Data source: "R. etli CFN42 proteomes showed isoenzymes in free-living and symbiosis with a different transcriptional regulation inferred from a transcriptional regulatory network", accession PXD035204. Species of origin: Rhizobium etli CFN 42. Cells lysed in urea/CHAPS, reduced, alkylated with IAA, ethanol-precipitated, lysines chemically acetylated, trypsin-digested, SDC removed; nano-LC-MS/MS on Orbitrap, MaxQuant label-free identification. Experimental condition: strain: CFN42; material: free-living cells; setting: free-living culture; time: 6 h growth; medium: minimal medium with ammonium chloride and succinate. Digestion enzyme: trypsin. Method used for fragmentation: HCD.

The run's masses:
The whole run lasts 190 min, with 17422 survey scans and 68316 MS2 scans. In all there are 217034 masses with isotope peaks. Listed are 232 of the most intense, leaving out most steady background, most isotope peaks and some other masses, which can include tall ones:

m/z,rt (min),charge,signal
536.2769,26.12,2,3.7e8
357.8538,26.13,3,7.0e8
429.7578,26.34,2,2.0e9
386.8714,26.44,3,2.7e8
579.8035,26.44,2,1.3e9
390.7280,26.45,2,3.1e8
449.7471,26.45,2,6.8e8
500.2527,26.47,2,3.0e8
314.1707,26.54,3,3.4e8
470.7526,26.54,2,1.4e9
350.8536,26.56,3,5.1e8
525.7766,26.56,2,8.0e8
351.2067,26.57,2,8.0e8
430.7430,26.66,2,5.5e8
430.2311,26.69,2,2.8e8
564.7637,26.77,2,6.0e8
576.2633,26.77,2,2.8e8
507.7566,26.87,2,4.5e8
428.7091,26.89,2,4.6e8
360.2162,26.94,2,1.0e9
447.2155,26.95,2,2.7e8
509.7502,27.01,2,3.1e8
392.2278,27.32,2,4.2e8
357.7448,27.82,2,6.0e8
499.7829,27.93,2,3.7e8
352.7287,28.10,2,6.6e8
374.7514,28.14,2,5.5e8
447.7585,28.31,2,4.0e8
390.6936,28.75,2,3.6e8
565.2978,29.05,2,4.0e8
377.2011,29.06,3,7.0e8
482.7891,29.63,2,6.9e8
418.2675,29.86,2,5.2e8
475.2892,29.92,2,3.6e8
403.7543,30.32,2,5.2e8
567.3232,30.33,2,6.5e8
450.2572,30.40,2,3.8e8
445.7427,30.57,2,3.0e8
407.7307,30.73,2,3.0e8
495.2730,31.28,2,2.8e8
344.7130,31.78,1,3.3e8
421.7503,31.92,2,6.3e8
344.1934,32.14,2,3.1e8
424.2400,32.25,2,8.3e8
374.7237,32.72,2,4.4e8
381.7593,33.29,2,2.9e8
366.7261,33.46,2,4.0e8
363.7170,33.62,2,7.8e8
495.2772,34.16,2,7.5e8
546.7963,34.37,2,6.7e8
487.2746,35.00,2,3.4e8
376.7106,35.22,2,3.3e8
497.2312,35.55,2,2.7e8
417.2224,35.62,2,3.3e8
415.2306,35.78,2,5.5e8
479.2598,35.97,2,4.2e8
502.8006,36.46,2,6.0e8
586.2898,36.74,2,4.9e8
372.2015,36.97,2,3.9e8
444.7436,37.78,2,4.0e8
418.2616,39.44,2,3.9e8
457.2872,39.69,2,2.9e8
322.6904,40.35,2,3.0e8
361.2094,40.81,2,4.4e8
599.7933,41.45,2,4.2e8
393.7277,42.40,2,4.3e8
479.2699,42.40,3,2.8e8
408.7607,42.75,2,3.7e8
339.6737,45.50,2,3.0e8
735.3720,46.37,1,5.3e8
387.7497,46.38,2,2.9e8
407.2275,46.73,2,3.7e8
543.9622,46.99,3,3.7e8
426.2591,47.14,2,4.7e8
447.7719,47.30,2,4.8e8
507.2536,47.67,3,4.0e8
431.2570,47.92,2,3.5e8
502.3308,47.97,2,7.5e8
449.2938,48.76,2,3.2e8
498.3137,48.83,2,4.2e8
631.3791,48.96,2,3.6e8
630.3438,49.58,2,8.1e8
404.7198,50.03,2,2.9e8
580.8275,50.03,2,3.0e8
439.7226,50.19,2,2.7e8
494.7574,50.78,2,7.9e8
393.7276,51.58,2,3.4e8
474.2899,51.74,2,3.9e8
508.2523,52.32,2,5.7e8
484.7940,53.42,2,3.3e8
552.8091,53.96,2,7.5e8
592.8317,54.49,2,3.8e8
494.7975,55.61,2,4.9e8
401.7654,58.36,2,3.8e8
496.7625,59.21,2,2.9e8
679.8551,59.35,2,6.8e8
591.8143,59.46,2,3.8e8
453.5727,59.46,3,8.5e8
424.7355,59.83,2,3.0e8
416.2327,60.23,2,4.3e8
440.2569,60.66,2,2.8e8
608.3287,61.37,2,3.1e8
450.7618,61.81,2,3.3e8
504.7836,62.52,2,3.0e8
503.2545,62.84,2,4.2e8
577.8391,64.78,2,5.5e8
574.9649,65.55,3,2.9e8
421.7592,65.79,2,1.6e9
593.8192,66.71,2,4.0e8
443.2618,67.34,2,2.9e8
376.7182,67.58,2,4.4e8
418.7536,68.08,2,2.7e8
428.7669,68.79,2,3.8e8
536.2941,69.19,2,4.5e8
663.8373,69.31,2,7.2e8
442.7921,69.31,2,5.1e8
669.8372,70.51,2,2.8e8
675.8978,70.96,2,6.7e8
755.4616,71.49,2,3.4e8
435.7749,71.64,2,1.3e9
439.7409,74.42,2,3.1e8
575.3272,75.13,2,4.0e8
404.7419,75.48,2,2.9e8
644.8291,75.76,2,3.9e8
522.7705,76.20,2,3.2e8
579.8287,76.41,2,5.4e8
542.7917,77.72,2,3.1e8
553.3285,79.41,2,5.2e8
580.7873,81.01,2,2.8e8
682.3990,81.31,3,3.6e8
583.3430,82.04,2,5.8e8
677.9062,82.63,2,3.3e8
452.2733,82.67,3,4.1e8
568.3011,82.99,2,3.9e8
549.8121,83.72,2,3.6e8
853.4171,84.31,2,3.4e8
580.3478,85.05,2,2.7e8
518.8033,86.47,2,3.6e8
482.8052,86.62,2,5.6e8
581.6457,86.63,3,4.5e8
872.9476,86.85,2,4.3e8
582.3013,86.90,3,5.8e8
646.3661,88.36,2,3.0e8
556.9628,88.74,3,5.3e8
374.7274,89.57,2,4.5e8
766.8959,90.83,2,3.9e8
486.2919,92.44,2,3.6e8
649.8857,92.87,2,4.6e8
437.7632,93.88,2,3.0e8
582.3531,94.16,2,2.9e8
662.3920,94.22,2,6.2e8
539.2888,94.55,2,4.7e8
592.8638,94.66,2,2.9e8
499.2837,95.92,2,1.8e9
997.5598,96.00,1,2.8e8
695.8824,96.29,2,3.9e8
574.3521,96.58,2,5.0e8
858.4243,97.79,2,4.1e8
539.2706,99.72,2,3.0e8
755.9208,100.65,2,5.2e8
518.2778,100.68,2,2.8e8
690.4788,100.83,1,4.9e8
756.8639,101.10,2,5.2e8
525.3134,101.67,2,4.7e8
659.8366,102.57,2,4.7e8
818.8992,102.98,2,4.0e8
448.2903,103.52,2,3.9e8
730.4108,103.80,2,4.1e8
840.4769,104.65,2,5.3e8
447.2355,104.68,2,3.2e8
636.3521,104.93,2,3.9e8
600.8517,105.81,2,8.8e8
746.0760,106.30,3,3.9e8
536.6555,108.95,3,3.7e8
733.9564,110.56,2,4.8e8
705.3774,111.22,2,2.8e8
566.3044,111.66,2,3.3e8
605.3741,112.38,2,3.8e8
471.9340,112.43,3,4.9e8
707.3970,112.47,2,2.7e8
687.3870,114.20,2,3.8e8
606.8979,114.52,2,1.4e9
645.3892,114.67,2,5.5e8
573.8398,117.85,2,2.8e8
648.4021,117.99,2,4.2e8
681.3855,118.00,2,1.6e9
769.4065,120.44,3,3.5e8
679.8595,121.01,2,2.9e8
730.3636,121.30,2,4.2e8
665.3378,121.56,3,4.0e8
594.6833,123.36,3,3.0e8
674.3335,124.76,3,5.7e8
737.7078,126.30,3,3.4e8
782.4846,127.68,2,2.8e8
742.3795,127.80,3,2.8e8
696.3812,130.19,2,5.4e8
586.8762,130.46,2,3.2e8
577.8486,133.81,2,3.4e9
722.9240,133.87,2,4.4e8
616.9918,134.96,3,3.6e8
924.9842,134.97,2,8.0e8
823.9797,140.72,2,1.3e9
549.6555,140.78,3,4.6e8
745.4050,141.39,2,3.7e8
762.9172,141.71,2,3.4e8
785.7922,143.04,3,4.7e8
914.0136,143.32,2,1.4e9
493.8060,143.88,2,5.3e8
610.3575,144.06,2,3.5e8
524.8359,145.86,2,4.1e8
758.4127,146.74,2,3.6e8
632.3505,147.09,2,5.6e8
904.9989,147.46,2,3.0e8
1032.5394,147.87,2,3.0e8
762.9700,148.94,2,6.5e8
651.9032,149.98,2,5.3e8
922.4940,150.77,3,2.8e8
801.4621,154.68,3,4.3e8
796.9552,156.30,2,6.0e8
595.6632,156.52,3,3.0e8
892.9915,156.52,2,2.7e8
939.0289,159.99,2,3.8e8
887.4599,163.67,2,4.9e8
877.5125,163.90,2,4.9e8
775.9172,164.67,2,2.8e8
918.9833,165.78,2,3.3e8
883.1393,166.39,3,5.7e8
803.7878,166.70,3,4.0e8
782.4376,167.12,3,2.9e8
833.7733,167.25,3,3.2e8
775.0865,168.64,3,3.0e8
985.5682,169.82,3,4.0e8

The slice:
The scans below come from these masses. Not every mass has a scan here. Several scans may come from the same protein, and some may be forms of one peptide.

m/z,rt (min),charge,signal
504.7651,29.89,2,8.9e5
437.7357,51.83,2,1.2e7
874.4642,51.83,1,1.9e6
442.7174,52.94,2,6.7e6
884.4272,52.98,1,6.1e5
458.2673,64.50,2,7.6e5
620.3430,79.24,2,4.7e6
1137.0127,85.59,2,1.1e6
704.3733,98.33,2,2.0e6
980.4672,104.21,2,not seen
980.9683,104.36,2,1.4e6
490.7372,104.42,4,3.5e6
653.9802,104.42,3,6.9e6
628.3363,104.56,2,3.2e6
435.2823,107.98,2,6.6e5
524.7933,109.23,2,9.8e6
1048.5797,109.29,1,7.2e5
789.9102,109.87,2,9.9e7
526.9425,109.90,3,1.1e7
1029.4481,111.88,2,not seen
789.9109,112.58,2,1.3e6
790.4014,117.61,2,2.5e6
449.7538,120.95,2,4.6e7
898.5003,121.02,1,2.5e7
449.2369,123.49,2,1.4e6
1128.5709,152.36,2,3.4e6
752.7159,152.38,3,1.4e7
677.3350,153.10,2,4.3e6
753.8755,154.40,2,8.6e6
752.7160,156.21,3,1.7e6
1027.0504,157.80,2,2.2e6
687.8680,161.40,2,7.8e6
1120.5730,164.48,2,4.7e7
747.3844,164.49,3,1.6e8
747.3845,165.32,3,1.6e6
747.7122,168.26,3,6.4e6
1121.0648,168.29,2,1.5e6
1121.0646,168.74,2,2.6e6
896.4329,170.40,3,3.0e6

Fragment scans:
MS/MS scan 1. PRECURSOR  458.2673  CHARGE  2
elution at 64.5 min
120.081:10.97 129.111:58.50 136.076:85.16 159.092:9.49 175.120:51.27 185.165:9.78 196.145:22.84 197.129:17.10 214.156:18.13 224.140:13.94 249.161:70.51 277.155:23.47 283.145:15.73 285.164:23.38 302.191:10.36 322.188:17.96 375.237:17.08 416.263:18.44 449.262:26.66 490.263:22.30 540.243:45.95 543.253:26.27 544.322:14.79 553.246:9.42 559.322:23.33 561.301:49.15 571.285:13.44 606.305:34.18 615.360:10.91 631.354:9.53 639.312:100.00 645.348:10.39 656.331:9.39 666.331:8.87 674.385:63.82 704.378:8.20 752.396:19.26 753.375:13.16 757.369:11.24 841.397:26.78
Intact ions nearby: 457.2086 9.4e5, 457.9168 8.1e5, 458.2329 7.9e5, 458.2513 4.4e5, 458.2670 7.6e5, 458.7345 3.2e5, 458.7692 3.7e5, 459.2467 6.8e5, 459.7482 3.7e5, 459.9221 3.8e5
Putative IDs: {"QIIADVTR": 0.99}
Peak assignments: y1 at 175.12, y3 at 375.24, y4 at 490.26, y5 at 561.30, y6 at 674.39, b2-H2O at 224.14, a2 at 214.16, precursor-H2O^2 at 449.26

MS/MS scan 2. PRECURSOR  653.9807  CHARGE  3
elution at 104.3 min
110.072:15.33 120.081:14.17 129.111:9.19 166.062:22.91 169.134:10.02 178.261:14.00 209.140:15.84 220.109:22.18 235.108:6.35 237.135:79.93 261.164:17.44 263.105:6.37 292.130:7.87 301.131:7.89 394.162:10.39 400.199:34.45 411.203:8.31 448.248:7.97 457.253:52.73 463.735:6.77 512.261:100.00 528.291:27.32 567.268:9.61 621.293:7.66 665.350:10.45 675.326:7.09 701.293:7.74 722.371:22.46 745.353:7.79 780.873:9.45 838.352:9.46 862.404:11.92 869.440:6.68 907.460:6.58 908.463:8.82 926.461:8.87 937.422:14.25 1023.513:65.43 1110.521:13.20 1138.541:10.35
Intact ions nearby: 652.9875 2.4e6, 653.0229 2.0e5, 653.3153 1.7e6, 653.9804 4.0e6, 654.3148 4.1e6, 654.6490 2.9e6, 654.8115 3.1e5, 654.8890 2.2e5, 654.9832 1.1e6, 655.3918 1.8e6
Putative IDs: {"VHYAGFFDPGFGHAPAGGR": 0.99}
Peak assignments: y5 at 457.25, y6 at 528.29, y7 at 665.35, y8 at 722.37, y9 at 869.44, y10 at 926.46, y10^2 at 463.74, y11 at 1023.51, y11^2 at 512.26, y12 at 1138.54, y15^2 at 745.35, y16^2 at 780.87, y17^2 at 862.40, b2 at 237.14, b3 at 400.20, b6 at 675.33, b8 at 937.42, a2 at 209.14, int. YA at 235.11, int. FD at 263.11, int. YAG at 292.13, int. HY at 301.13, int. PGFGHA at 567.27, Imm-H at 110.07, Imm-F at 120.08

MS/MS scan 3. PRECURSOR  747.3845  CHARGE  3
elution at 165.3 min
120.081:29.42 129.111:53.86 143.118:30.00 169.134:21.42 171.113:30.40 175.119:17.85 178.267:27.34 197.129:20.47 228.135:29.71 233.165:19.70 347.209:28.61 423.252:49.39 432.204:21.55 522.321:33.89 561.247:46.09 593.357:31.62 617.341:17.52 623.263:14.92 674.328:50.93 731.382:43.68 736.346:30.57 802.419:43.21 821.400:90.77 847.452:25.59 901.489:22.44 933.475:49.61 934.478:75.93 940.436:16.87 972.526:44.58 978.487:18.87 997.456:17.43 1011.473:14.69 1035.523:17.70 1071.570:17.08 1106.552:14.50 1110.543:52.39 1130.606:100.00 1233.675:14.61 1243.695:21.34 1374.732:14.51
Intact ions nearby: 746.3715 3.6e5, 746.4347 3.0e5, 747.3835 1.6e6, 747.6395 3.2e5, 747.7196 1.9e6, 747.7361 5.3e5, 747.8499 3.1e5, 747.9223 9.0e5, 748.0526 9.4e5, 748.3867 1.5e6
Putative IDs: {"VAGFPQEHMLPVLFIEC(cam)PR": 0.99}
Peak assignments: y1 at 175.12, y3 at 432.20, y4 at 561.25, y5 at 674.33, y6 at 821.40, y7 at 934.48, y9 at 1130.61, y10 at 1243.70, y11 at 1374.73, y15^2 at 933.48, y17^2 at 1035.52, b2 at 171.11, b3 at 228.14, b9 at 997.46, b10 at 1110.54, a2 at 143.12, int. PV-CO at 169.13, int. PV at 197.13, int. PQEHM at 623.26, int. PQEHML at 736.35, Imm-F at 120.08

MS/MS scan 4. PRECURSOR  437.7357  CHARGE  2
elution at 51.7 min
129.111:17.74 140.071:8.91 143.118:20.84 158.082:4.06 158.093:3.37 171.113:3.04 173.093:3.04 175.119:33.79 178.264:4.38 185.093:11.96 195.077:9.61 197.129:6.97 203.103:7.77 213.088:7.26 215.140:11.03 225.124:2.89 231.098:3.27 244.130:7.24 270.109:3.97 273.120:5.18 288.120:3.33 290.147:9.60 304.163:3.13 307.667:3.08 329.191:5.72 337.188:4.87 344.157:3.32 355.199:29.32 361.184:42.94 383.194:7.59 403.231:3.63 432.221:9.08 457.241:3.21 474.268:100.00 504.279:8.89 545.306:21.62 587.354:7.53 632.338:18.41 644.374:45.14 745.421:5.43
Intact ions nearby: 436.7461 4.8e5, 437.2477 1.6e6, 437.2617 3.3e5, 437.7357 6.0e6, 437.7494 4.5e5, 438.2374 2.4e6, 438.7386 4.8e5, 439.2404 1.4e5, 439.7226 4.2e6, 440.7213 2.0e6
Putative IDs: {"ETGILADR": 0.99}
Peak assignments: y1 at 175.12, y2 at 290.15, y3 at 361.18, y4 at 474.27, y5 at 587.35, y6 at 644.37, y7 at 745.42, b2 at 231.10, b3 at 288.12, y1-NH3 at 158.09, y2-NH3 at 273.12, y3-NH3 at 344.16, y4-NH3 at 457.24, b2-H2O at 213.09, b3-H2O at 270.11, b4-H2O at 383.19, a2 at 203.10, int. GI-CO at 143.12, int. GI at 171.11

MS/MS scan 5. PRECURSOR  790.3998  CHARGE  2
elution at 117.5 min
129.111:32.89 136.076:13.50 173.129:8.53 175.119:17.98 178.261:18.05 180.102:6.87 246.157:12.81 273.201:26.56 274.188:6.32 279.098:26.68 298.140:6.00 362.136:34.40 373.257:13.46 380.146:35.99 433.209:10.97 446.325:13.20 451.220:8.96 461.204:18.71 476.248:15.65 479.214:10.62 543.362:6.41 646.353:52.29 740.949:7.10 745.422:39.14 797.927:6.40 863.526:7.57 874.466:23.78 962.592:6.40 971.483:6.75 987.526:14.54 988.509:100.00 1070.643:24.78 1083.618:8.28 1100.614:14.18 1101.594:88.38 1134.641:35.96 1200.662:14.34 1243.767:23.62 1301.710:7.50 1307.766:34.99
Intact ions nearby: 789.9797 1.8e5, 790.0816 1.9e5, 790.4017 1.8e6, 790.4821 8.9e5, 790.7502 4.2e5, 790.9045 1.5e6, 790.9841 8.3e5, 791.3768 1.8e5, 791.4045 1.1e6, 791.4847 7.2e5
Putative IDs: {"YDTVINQ(deam)VGITEAR": 0.98}
Peak assignments: y1 at 175.12, y2 at 246.16, y4 at 476.25, y6 at 646.35, y7 at 745.42, y8 at 874.47, y9 at 988.51, y10 at 1101.59, y11 at 1200.66, y12 at 1301.71, b2 at 279.10, b3 at 380.15, b4 at 479.21, y9-NH3 at 971.48, b3-H2O at 362.14, b4-H2O at 461.20, a4 at 451.22, Imm-Y at 136.08

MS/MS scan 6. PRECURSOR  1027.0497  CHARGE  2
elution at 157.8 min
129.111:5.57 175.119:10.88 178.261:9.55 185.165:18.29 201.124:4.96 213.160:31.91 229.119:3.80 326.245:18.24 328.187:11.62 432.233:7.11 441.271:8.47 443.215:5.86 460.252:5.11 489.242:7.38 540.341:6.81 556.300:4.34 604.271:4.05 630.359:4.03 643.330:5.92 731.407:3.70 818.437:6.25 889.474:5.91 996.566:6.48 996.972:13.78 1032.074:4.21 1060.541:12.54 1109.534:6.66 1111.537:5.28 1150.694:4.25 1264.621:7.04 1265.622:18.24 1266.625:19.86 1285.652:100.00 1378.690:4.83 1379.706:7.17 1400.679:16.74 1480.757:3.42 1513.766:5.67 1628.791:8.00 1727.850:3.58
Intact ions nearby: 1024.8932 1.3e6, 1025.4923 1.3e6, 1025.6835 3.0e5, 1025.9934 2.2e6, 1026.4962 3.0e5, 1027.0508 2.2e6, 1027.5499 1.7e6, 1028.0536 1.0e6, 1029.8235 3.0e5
Putative IDs: {"VLIVDLDPQGNASTGLGIDR": 0.99}
Peak assignments: y1 at 175.12, y4 at 460.25, y6 at 630.36, y7 at 731.41, y8 at 818.44, y9 at 889.47, y11 at 1060.54, y13 at 1285.65, y13^2 at 643.33, y14 at 1400.68, y15 at 1513.77, y16 at 1628.79, y17 at 1727.85, b2 at 213.16, b3 at 326.25, b5 at 540.34, b15 at 1480.76, a2 at 185.17, int. DL-CO at 201.12, int. DL at 229.12, int. IVD at 328.19, int. LIVD at 441.27, int. VDLD at 443.22

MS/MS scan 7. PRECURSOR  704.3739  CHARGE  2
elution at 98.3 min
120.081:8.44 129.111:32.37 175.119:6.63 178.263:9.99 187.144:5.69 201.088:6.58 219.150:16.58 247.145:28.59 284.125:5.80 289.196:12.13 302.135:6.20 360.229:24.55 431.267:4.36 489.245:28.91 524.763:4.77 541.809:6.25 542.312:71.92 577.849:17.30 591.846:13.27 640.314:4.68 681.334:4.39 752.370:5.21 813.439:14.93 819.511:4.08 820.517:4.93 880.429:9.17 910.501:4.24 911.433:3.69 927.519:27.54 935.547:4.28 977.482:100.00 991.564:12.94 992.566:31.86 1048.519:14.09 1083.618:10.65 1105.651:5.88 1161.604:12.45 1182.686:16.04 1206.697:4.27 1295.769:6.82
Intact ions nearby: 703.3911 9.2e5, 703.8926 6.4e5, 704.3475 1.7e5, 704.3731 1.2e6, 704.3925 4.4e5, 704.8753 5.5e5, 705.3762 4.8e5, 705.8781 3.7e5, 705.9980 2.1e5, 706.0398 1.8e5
Putative IDs: {"FVLAPGAASQGAYR": 0.99}
Peak assignments: y1 at 175.12, y6 at 681.33, y7 at 752.37, y9 at 880.43, y10 at 977.48, y10^2 at 489.25, y11 at 1048.52, y11^2 at 524.76, y12 at 1161.60, b2 at 247.15, b3 at 360.23, b4 at 431.27, a2 at 219.15, Imm-F at 120.08

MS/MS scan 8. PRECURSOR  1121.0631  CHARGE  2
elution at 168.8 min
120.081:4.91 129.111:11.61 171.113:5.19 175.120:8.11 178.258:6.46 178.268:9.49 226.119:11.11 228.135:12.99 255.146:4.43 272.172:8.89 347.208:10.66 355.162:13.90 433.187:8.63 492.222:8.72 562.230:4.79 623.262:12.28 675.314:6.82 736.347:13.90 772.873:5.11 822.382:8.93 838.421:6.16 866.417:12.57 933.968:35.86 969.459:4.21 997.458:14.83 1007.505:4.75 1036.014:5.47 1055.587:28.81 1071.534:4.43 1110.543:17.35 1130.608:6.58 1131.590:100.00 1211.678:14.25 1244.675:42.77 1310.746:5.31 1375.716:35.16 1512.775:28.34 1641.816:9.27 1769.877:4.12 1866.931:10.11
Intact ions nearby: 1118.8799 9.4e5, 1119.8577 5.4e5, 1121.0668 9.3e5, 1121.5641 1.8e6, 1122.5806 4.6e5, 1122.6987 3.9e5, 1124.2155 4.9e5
Putative IDs: not identified

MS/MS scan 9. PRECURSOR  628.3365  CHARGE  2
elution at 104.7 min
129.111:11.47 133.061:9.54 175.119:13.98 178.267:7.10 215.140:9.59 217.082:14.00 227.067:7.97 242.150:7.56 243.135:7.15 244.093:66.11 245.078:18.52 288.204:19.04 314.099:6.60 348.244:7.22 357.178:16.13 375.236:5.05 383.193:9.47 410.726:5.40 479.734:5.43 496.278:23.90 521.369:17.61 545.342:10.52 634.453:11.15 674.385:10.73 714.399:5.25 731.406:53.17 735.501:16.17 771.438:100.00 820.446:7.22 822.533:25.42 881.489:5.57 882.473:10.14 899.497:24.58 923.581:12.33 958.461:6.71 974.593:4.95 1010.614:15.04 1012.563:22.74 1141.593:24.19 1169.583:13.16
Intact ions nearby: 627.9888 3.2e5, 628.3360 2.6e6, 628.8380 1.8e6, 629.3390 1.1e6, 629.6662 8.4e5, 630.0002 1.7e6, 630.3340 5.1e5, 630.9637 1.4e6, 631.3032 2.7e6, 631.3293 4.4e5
Putative IDs: {"DQIQPASLDLR": 0.99}
Peak assignments: y1 at 175.12, y2 at 288.20, y6 at 674.39, y7 at 771.44, y8 at 899.50, b2 at 244.09, b3 at 357.18, y8-H2O at 881.49, y8-NH3 at 882.47, b2-NH3 at 227.07, int. QI at 242.15

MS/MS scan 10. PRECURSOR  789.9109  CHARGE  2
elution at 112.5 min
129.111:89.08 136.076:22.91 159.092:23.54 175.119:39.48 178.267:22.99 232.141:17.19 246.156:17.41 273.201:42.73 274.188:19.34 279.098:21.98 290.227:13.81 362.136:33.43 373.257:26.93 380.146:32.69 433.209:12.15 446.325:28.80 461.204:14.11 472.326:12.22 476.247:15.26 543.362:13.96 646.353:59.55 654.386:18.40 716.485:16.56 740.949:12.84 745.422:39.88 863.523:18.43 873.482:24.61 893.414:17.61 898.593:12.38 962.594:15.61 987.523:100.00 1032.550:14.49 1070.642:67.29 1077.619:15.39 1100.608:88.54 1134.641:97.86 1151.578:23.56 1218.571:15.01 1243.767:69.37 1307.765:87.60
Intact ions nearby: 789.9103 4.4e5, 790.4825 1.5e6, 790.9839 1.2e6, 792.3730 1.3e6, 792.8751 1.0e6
Against scan 5, this peptide measures about 0.98 Da lighter. Shared peaks include that scan's b2, b3, y1, y2, y4, y6 and y7. Shifted by that mass: scan 5's y8 to 873.48, y9 to 987.52, y10 to 1100.61.
Putative IDs: {"YDTVINQVGITEAR": 0.99}
Peak assignments: y1 at 175.12, y2 at 246.16, y4 at 476.25, y6 at 646.35, y7 at 745.42, y8 at 873.48, y9 at 987.52, y10 at 1100.61, b2 at 279.10, b3 at 380.15, b3-H2O at 362.14, b4-H2O at 461.20, Imm-Y at 136.08

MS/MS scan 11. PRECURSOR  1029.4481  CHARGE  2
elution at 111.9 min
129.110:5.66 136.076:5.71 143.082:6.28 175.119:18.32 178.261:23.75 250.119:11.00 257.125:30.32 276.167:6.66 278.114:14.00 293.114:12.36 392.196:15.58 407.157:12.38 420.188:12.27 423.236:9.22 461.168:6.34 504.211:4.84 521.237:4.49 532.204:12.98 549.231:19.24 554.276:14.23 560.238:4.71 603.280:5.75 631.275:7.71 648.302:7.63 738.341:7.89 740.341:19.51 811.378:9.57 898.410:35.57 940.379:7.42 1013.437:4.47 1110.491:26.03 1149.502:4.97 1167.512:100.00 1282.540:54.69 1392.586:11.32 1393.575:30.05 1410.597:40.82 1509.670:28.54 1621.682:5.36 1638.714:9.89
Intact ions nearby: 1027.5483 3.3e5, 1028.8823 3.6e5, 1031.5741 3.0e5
Putative IDs: not identified

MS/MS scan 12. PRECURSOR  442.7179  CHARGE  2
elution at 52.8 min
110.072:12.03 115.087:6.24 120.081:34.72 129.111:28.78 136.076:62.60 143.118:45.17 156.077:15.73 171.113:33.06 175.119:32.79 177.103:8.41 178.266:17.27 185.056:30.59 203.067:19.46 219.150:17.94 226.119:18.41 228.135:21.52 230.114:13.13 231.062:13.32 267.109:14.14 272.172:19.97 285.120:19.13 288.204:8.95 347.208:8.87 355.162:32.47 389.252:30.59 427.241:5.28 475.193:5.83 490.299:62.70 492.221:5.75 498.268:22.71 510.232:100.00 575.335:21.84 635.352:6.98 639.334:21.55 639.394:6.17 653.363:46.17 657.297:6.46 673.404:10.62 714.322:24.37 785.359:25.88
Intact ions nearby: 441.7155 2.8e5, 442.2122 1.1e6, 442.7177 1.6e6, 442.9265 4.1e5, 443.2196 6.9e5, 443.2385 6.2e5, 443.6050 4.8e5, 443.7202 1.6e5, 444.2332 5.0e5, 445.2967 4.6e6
Putative IDs: {"VAGFPQEH": 0.99}
Peak assignments: y1 at 156.08, y2 at 285.12, y4 at 510.23, y5 at 657.30, y6 at 714.32, y7 at 785.36, b2 at 171.11, b3 at 228.14, y2-H2O at 267.11, y4-H2O at 492.22, a2 at 143.12, int. PQE at 355.16, Imm-H at 110.07, Imm-F at 120.08

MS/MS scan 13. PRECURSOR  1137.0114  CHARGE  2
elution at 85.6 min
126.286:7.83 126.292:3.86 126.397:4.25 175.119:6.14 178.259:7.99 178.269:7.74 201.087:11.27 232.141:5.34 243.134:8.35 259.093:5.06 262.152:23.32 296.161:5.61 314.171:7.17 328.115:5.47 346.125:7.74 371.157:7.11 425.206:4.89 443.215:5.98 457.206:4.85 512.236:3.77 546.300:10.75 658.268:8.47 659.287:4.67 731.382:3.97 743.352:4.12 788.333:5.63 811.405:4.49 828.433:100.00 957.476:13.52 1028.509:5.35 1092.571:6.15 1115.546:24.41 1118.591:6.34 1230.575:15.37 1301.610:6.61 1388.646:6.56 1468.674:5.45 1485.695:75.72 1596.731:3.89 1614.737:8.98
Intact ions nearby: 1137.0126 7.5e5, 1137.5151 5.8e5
Putative IDs: {"EALESEEPSADSAEPGQGSGLGR": 0.99}
Peak assignments: y1 at 175.12, y2 at 232.14, y6 at 546.30, y8 at 731.38, y9 at 828.43, y10 at 957.48, y11 at 1028.51, y12 at 1115.55, y13 at 1230.58, y14 at 1301.61, y15 at 1388.65, y16 at 1485.70, y16^2 at 743.35, y17 at 1614.74, b2 at 201.09, b3 at 314.17, b4 at 443.22, b6 at 659.29, b7 at 788.33, y9-NH3 at 811.41, y16-NH3 at 1468.67, y17-H2O at 1596.73, b3-H2O at 296.16, b4-H2O at 425.21, b5-H2O at 512.24, int. LE at 243.13, int. EE at 259.09, int. ESE-H2O at 328.12, int. ESE at 346.13, int. PSAD at 371.16

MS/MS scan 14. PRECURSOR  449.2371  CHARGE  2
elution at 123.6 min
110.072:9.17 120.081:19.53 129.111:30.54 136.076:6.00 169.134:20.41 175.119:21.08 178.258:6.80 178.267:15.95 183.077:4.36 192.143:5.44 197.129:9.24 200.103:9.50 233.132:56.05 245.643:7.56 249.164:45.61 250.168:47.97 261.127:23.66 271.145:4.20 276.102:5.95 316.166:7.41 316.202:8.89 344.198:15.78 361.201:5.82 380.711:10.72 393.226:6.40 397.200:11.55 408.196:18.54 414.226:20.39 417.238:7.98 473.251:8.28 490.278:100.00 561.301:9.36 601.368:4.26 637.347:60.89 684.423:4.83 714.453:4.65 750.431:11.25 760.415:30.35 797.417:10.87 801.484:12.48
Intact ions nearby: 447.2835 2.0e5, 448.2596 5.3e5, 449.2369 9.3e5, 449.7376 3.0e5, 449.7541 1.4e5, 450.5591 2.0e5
Putative IDs: {"M(ox)LFPFAR": 0.99}
Peak assignments: y1 at 175.12, y3 at 393.23, y4 at 490.28, y4^2 at 245.64, y5 at 637.35, y6 at 750.43, b2 at 261.13, b3 at 408.20, y4-NH3 at 473.25, b2-CH4SO at 197.13, b3-CH4SO at 344.20, a2 at 233.13, precursor-CH4SO^2 at 417.24, int. PFA at 316.17, Imm-F at 120.08

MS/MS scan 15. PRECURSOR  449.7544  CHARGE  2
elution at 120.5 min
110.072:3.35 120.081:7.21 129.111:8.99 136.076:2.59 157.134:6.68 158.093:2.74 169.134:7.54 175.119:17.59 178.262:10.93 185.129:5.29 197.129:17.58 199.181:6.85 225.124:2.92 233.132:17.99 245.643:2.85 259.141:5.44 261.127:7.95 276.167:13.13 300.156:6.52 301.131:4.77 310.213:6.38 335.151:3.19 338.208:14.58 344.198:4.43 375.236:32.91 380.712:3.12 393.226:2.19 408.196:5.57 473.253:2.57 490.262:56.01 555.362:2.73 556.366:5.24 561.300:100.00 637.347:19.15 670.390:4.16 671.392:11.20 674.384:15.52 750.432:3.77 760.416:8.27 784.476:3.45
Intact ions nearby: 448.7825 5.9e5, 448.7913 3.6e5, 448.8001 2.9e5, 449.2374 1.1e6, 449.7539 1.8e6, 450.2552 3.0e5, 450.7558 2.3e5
Compared with scan 1, the neutral mass is about 17.03 Da lighter. Recurring here: that scan's y1, y3, y4, y5 and y6.
Putative IDs: {"(pyro)-QIIADVTR": 0.99}
Peak assignments: y1 at 175.12, y2 at 276.17, y3 at 375.24, y4 at 490.26, y5 at 561.30, y6 at 674.38, b2 at 225.12, b3 at 338.21, y1-NH3 at 158.09, y2-NH3 at 259.14, a2 at 197.13, a3 at 310.21, int. IA-CO at 157.13, int. IA at 185.13, int. IAD at 300.16
Likely co-fragmented peptide: M(ox)LFPFAR (2+, m/z 449.24): b2 at 261.13, y3 at 393.23, b3 at 408.20, y5 at 637.35, y6 at 750.43

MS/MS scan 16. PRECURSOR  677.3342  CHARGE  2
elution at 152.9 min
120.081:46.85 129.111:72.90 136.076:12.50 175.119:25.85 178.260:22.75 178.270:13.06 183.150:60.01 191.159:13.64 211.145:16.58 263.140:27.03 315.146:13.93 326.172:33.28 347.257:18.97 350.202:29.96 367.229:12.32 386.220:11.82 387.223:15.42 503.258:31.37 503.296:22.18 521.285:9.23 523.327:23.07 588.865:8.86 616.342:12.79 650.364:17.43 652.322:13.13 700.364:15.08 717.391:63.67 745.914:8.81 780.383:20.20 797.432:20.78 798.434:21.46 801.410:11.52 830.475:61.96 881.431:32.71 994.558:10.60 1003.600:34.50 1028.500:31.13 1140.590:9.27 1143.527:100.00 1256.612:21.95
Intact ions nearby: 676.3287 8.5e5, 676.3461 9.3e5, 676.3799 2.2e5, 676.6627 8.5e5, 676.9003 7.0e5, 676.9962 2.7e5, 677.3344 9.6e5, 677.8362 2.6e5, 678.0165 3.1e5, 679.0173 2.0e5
Putative IDs: {"PIDFTQMFAQR": 0.99}
Peak assignments: y1 at 175.12, y4 at 521.29, y5 at 652.32, y6 at 780.38, y7 at 881.43, y8 at 1028.50, y9 at 1143.53, y10 at 1256.61, b2 at 211.15, b3 at 326.17, a2 at 183.15, Imm-F at 120.08

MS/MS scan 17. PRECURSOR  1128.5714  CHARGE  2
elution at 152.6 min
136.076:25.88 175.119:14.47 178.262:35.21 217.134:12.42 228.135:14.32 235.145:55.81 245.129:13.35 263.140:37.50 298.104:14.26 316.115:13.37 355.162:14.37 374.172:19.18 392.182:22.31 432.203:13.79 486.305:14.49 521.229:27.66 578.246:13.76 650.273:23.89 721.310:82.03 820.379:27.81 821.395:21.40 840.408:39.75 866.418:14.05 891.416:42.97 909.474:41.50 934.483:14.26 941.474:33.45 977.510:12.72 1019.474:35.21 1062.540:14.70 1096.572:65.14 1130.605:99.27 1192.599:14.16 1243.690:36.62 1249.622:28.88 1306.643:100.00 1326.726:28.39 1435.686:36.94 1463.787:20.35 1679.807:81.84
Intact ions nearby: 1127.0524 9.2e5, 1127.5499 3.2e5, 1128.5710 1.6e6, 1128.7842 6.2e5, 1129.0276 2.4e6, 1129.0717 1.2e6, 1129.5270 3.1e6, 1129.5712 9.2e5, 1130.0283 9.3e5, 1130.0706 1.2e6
Compared with scan 3, the neutral mass is about 16.00 Da heavier. Shared peaks include that scan's b3, y1, y3, y6, y7, y9 and y10. Shifted by that mass, divided by the ion's charge: scan 3's y15^2 to 941.47.
Putative IDs: {"VAGFPQEHM(ox)LPVLFIEC(cam)PR": 0.99}
Peak assignments: y1 at 175.12, y3 at 432.20, y6 at 821.40, y7 at 934.48, y9 at 1130.61, y10 at 1243.69, y15^2 at 941.47, b3 at 228.14, b8 at 866.42, y11-CH4SO at 1326.73, y12-CH4SO at 1463.79, y15-CH4SO^2 at 909.47, b10-CH4SO at 1062.54, precursor-CH4SO^2 at 1096.57, int. PQE at 355.16

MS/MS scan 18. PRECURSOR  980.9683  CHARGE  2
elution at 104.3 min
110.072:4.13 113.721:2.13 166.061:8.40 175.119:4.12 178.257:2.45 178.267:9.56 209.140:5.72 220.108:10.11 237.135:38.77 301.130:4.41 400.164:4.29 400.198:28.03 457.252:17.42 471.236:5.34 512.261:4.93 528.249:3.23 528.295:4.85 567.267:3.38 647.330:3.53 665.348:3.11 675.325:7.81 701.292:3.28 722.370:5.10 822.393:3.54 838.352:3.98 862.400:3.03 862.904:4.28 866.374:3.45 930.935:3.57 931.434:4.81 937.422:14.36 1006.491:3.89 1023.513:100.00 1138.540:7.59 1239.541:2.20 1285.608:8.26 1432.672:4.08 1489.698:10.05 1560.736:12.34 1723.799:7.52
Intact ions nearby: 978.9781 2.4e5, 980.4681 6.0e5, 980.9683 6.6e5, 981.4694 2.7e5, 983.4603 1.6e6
Putative IDs: {"VHYAGFFDPGFGHAPAGGR with an M+1 precursor": 0.99}
Peak assignments: y1 at 175.12, y5 at 457.25, y7 at 665.35, y8 at 722.37, y11 at 1023.51, y11^2 at 512.26, y12 at 1138.54, y13 at 1285.61, y15 at 1489.70, y16 at 1560.74, y17 at 1723.80, y17^2 at 862.40, y18^2 at 930.94, b2 at 237.14, b3 at 400.20, b4 at 471.24, b6 at 675.33, b7 at 822.39, b8 at 937.42, y11-NH3 at 1006.49, a2 at 209.14, a6 at 647.33, int. HY at 301.13, int. PGFGHA at 567.27, Imm-H at 110.07, y17^2 13C at 862.90, y18^2 13C at 931.43

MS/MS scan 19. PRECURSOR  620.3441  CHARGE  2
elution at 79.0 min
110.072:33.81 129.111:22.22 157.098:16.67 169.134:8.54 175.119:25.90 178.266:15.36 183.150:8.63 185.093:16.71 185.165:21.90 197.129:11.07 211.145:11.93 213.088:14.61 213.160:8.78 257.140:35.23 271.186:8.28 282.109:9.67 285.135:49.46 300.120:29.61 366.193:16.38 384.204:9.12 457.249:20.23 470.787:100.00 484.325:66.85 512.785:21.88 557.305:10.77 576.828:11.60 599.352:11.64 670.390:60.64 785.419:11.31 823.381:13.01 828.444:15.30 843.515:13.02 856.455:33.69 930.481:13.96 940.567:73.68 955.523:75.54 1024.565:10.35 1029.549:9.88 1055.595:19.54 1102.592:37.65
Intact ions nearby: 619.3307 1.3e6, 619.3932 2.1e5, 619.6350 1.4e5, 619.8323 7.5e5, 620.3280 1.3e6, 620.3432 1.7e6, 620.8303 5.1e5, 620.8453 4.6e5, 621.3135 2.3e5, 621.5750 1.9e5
Putative IDs: none found

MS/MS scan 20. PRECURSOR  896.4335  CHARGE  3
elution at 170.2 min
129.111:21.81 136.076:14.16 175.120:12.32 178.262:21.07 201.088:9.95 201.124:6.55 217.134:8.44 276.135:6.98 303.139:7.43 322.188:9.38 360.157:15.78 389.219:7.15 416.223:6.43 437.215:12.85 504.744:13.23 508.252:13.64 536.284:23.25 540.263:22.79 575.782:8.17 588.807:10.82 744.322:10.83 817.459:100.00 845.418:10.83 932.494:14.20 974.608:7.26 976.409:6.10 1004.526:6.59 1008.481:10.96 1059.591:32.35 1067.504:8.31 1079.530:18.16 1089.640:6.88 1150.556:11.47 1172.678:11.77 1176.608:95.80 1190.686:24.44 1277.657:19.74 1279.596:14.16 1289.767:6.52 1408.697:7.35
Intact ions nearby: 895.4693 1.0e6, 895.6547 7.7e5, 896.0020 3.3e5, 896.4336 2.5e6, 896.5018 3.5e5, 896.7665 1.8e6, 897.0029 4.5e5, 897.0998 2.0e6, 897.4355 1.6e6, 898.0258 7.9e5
Putative IDs: {"EAVHVPPDYAAEMTPFDPLVGEFR": 0.98}
Peak assignments: y1 at 175.12, y2 at 322.19, y4 at 508.25, y7 at 817.46, y8 at 932.49, y10 at 1176.61, y10^2 at 588.81, y11 at 1277.66, y12 at 1408.70, b2 at 201.09, b4 at 437.22, b5 at 536.28, b8 at 845.42, b9 at 1008.48, b9^2 at 504.74, b10^2 at 540.26, b11 at 1150.56, b11^2 at 575.78, b12 at 1279.60, y19-H2O^2 at 1067.50, int. PFD at 360.16, Imm-Y at 136.08

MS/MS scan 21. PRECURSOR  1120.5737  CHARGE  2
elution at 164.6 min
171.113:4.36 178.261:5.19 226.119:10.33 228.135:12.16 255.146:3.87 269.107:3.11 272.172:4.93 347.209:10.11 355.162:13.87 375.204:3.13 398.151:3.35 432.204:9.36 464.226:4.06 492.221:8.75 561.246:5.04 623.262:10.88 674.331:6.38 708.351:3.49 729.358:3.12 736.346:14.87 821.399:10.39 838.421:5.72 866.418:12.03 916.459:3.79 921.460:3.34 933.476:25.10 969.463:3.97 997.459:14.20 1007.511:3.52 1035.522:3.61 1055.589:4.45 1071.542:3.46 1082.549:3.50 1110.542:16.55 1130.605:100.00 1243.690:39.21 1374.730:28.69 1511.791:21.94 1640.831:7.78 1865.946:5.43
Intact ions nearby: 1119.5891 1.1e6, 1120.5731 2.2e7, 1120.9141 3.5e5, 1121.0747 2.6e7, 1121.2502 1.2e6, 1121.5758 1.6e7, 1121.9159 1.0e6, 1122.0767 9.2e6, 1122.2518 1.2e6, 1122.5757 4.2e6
The same neutral mass as scan 3, at another charge. Recurring here: scan 3's y4, y5, y6, y9, y10, y11, y15^2 and y17^2.
Putative IDs: {"VAGFPQEHMLPVLFIEC(cam)PR": 0.99}
Peak assignments: y2 at 272.17, y3 at 432.20, y4 at 561.25, y5 at 674.33, y6 at 821.40, y9 at 1130.61, y10 at 1243.69, y11 at 1374.73, y12 at 1511.79, y13 at 1640.83, y15 at 1865.95, y15^2 at 933.48, y17^2 at 1035.52, b2 at 171.11, b3 at 228.14, b4 at 375.20, b7 at 729.36, b8 at 866.42, b9 at 997.46, b10 at 1110.54, y2-NH3 at 255.15, a4 at 347.21, a8 at 838.42, a9 at 969.46, a10 at 1082.55, int. PQ at 226.12, int. HM at 269.11, int. PQE at 355.16, int. EHM at 398.15, int. PQEH at 492.22, int. PQEHM at 623.26, int. PQEHML at 736.35

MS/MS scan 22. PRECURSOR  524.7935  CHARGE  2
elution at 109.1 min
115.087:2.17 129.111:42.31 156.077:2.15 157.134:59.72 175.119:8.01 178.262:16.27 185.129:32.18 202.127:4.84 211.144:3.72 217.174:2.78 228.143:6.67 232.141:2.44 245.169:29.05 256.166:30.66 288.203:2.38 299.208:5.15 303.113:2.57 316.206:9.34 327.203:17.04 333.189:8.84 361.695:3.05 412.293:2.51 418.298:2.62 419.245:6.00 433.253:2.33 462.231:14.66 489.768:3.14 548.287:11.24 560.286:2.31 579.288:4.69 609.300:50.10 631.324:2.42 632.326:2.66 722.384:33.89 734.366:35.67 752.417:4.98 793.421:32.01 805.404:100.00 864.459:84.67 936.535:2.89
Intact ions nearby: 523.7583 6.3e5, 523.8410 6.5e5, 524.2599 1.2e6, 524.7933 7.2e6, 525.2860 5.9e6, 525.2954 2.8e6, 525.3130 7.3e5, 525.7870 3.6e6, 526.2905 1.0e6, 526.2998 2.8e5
Putative IDs: {"AIAALFETGR": 0.99}
Peak assignments: y1 at 175.12, y2 at 232.14, y3 at 333.19, y4 at 462.23, y5 at 609.30, y6 at 722.38, y6^2 at 361.70, y7 at 793.42, y8 at 864.46, b2 at 185.13, b3 at 256.17, b4 at 327.20, a2 at 157.13, a4 at 299.21

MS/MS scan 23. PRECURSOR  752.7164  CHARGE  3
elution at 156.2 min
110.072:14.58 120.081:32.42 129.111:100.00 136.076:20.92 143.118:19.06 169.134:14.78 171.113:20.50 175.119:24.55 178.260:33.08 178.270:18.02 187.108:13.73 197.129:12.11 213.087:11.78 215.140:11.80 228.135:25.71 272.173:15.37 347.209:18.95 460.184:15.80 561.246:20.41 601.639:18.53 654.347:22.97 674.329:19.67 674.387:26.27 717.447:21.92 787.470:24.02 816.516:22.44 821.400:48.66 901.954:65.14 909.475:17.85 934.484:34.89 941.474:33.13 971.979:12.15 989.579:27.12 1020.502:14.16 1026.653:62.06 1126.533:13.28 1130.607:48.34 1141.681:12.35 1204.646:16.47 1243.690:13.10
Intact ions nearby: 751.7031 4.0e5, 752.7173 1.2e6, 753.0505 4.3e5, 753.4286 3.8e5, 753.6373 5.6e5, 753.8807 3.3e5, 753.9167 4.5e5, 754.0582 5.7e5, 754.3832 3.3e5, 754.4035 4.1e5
The same neutral mass as scan 17, at another charge, but 4 min later. Recurring here: scan 17's b3, y1, y6, y7, y9, y10 and y15^2.
Putative IDs: {"VAGFPQEHM(ox)LPVLFIEC(cam)PR": 0.99}
Peak assignments: y1 at 175.12, y2 at 272.17, y4 at 561.25, y5 at 674.33, y6 at 821.40, y7 at 934.48, y9 at 1130.61, y10 at 1243.69, y15^2 at 941.47, b2 at 171.11, b3 at 228.14, b10 at 1126.53, y15-CH4SO^2 at 909.48, a2 at 143.12, Imm-H at 110.07, Imm-F at 120.08

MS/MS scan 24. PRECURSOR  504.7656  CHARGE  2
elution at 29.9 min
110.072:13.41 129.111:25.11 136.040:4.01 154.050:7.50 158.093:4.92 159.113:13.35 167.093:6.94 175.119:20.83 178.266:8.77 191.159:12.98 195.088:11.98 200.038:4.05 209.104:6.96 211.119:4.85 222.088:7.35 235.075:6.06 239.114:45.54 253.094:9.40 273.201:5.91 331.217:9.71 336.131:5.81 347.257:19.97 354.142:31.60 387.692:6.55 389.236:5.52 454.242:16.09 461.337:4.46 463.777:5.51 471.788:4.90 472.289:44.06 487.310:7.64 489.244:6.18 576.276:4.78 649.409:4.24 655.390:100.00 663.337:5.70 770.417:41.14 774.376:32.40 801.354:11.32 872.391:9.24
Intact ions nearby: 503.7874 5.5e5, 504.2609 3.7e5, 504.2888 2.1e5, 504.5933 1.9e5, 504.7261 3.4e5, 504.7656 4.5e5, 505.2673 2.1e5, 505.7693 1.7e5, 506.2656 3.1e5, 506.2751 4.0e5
Putative IDs: {"THDPQAAIR": 0.99}
Peak assignments: y1 at 175.12, y6 at 655.39, y7 at 770.42, y8^2 at 454.24, b2 at 239.11, b3 at 354.14, y1-NH3 at 158.09, b3-H2O at 336.13, a2 at 211.12, int. HD at 253.09, Imm-H at 110.07

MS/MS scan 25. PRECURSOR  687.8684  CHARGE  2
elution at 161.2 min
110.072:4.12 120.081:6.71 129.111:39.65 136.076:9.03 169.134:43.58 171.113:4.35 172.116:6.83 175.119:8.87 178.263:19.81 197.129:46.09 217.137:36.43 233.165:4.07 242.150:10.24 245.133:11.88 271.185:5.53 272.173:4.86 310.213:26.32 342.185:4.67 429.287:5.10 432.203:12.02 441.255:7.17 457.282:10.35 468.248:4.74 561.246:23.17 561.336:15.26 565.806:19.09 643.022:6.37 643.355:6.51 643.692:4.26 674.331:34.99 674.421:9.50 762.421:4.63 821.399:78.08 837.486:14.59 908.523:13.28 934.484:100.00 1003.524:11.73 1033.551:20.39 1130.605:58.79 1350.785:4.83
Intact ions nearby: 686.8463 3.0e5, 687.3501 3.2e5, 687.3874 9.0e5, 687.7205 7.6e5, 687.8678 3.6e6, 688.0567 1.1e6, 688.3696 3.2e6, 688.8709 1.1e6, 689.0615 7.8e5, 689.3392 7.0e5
Compared with scan 3, this peptide measures about 865.41 Da lighter. The peaks in common include that scan's y1, y3, y4, y5, y6, y7 and y9. Shifted by that mass: that scan's b10 to 245.13 (b2 here).
Putative IDs: {"MLPVLFIEC(cam)PR": 0.99}
Peak assignments: y1 at 175.12, y2 at 272.17, y3 at 432.20, y4 at 561.25, y5 at 674.33, y6 at 821.40, y7 at 934.48, y8 at 1033.55, y9 at 1130.61, y9^2 at 565.81, b2 at 245.13, b3 at 342.19, b4 at 441.26, a2 at 217.14, int. PV-CO at 169.13, int. PV at 197.13, int. LPV at 310.21, int. PVLF at 457.28, Imm-F at 120.08

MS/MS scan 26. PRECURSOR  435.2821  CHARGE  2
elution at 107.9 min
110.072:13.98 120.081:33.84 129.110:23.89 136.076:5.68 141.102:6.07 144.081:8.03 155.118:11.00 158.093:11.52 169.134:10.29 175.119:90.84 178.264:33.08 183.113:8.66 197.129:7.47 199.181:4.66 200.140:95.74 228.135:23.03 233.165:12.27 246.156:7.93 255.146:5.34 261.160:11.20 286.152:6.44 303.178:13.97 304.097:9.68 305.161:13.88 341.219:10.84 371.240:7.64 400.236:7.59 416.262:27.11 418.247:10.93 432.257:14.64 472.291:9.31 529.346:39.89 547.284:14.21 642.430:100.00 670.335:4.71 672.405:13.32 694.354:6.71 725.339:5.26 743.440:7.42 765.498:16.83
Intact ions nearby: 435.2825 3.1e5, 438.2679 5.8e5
Putative IDs: {"NILLLGAR": 0.99}
Peak assignments: y1 at 175.12, y2 at 246.16, y3 at 303.18, y4 at 416.26, y5 at 529.35, y6 at 642.43, b2 at 228.14, b3 at 341.22, y1-NH3 at 158.09, y3-NH3 at 286.15, a2 at 200.14

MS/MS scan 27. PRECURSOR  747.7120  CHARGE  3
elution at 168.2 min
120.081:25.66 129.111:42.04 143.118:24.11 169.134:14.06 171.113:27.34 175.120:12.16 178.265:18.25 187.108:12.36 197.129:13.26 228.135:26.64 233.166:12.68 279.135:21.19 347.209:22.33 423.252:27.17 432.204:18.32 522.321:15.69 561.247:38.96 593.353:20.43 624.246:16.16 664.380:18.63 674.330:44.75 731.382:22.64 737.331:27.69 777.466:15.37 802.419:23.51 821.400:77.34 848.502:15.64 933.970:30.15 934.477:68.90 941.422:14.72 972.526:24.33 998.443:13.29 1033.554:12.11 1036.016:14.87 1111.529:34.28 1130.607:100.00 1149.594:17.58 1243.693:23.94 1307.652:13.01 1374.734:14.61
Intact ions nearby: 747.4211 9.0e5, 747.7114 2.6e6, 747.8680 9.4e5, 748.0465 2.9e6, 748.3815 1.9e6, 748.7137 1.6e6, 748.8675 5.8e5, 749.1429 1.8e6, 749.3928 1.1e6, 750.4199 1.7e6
Relative to scan 21, the neutral mass is about 0.98 Da heavier. The peaks in common include that scan's b3, y3, y4, y5, y6, y9, y10 and y11. Shifted by that mass, divided by the ion's charge: that scan's b9 to 998.44, b10 to 1111.53, y15^2 to 933.97, y17^2 to 1036.02.
Putative IDs: {"VAGFPQ(deam)EHMLPVLFIEC(cam)PR": 0.95}
Peak assignments: y1 at 175.12, y3 at 432.20, y4 at 561.25, y5 at 674.33, y6 at 821.40, y7 at 934.48, y8 at 1033.55, y9 at 1130.61, y10 at 1243.69, y11 at 1374.73, y15^2 at 933.97, y17^2 at 1036.02, b2 at 171.11, b3 at 228.14, b9 at 998.44, b10 at 1111.53, b12 at 1307.65, a2 at 143.12, int. PV-CO at 169.13, int. PV at 197.13, int. PQ(deam)EHM at 624.25, int. PQ(deam)EHML at 737.33, Imm-F at 120.08

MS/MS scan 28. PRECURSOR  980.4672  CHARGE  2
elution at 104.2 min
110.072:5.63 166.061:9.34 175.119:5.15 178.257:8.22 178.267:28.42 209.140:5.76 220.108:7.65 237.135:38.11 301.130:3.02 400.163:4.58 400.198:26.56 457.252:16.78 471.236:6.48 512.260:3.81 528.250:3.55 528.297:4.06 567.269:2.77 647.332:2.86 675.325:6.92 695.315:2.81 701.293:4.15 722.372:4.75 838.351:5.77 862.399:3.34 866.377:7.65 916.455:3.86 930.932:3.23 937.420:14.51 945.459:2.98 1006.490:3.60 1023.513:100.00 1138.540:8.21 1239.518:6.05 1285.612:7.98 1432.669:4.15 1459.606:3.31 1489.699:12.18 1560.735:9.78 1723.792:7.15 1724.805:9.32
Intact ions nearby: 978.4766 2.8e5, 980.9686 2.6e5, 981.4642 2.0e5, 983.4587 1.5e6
The same neutral mass as scan 2, in a different charge state and at about the same time. Recurring here: that scan's b6, b8, y5, y8, y11, y11^2, y12 and y17^2.
Putative IDs: {"VHYAGFFDPGFGHAPAGGR": 0.99}
Peak assignments: y1 at 175.12, y5 at 457.25, y8 at 722.37, y11 at 1023.51, y11^2 at 512.26, y12 at 1138.54, y13 at 1285.61, y15 at 1489.70, y16 at 1560.74, y17 at 1723.79, y17^2 at 862.40, y18^2 at 930.93, b2 at 237.14, b3 at 400.20, b4 at 471.24, b6 at 675.33, b8 at 937.42, y11-NH3 at 1006.49, a2 at 209.14, a6 at 647.33, int. HY at 301.13, int. PGFGHA at 567.27, Imm-H at 110.07, y17 13C at 1724.81

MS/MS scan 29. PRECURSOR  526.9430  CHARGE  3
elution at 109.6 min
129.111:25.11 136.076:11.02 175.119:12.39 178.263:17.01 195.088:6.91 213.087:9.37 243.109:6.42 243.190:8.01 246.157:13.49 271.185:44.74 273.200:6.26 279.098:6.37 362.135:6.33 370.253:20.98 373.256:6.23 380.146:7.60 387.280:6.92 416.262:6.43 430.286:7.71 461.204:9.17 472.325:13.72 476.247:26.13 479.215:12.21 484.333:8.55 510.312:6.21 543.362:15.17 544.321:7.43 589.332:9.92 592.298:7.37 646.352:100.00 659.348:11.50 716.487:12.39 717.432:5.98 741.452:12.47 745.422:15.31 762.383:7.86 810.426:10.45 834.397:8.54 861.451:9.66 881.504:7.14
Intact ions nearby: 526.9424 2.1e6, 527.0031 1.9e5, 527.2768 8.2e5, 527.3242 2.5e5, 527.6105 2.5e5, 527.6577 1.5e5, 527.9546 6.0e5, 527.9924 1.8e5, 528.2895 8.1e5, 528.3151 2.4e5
The same neutral mass as scan 10, in a different charge state, but 3 min earlier. Recurring here: that scan's b2, b3, y1, y2, y4, y6 and y7.
Putative IDs: {"YDTVINQVGITEAR": 0.99}
Peak assignments: y1 at 175.12, y2 at 246.16, y4 at 476.25, y5 at 589.33, y6 at 646.35, y7 at 745.42, b2 at 279.10, b3 at 380.15, b4 at 479.22, b5 at 592.30, b7 at 834.40, b3-H2O at 362.14, b4-H2O at 461.20, int. NQ at 243.11, Imm-Y at 136.08

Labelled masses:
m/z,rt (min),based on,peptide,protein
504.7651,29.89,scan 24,THDPQAAIR,Hypothetical conserved protein (Q2KBS5)
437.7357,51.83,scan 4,ETGILADR,dcd
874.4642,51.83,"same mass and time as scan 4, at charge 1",ETGILADR,dcd
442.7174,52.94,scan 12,VAGFPQEH,secB
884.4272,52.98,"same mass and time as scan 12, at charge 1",VAGFPQEH,secB
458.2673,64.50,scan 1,QIIADVTR,secB
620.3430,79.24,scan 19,unassigned,-
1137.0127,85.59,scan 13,EALESEEPSADSAEPGQGSGLGR,"Probable transcriptional regulator protein, MerR family (Q2KE16)"
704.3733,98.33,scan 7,FVLAPGAASQGAYR,"Probable transcriptional regulator protein, MerR family (Q2KE16)"
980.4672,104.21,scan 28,VHYAGFFDPGFGHAPAGGR,dcd
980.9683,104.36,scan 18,VHYAGFFDPGFGHAPAGGR with an M+1 precursor,dcd
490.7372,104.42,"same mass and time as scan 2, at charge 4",VHYAGFFDPGFGHAPAGGR,dcd
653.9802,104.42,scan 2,VHYAGFFDPGFGHAPAGGR,dcd
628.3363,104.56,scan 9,DQIQPASLDLR,dcd
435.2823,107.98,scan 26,NILLLGAR,Hypothetical conserved protein (Q2KBS5)
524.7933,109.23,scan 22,AIAALFETGR,dcd
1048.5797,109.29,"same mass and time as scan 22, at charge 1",AIAALFETGR,dcd
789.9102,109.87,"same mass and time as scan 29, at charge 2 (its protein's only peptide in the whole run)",YDTVINQVGITEAR,"Probable amino acid ABC transporter, substrate-binding protein (Q2K336) (rests on one peptide)"
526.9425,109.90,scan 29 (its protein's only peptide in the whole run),YDTVINQVGITEAR,"Probable amino acid ABC transporter, substrate-binding protein (Q2K336) (rests on one peptide)"
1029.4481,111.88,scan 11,unassigned,-
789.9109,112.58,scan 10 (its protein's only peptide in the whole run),YDTVINQVGITEAR,"Probable amino acid ABC transporter, substrate-binding protein (Q2K336) (rests on one peptide)"
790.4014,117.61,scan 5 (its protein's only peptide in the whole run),YDTVINQ(deam)VGITEAR,"Probable amino acid ABC transporter, substrate-binding protein (Q2K336) (rests on one peptide)"
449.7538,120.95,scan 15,(pyro)-QIIADVTR,secB
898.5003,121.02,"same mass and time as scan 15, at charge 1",(pyro)-QIIADVTR,secB
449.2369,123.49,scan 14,M(ox)LFPFAR,secB
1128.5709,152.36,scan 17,VAGFPQEHM(ox)LPVLFIEC(cam)PR,secB
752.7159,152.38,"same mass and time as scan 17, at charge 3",VAGFPQEHM(ox)LPVLFIEC(cam)PR,secB
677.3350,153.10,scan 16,PIDFTQMFAQR,secB
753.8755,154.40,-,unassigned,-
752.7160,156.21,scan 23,VAGFPQEHM(ox)LPVLFIEC(cam)PR,secB
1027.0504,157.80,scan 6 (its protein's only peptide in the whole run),VLIVDLDPQGNASTGLGIDR,parA2 (rests on one peptide)
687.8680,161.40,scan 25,MLPVLFIEC(cam)PR,secB
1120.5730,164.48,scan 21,VAGFPQEHMLPVLFIEC(cam)PR,secB
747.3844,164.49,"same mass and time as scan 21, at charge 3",VAGFPQEHMLPVLFIEC(cam)PR,secB
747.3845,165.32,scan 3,VAGFPQEHMLPVLFIEC(cam)PR,secB
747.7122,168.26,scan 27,VAGFPQ(deam)EHMLPVLFIEC(cam)PR,secB
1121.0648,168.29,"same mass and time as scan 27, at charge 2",VAGFPQ(deam)EHMLPVLFIEC(cam)PR,secB
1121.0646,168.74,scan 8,unassigned,-
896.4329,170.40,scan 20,EAVHVPPDYAAEMTPFDPLVGEFR,dcd

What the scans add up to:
- Scans 1, 3, 12, 14, 15, 16, 17, 21, 23, 25 and 27: 6 peptides of Protein-export protein SecB (secB, Q2KE96). These scans cover residues 91-124 and 135-145 of its 160 residues.
- Scans 2, 4, 9, 18, 20, 22 and 28: 5 peptides of 2`-deoxycytidine 5`-triphosphate deaminase protein (dcd, Q2KCU3). These scans cover residues 4-21, 31-41 and 261-303 of its 363 residues.
- Scans 7 and 13: 2 peptides of Probable transcriptional regulator protein, MerR family (RHE_CH00094, Q2KE16). These scans cover residues 73-95 and 195-208 of its 269 residues.
- Scans 24 and 26: 2 peptides of Hypothetical conserved protein (RHE_CH00900, Q2KBS5). These scans cover residues 175-191 of its 202 residues.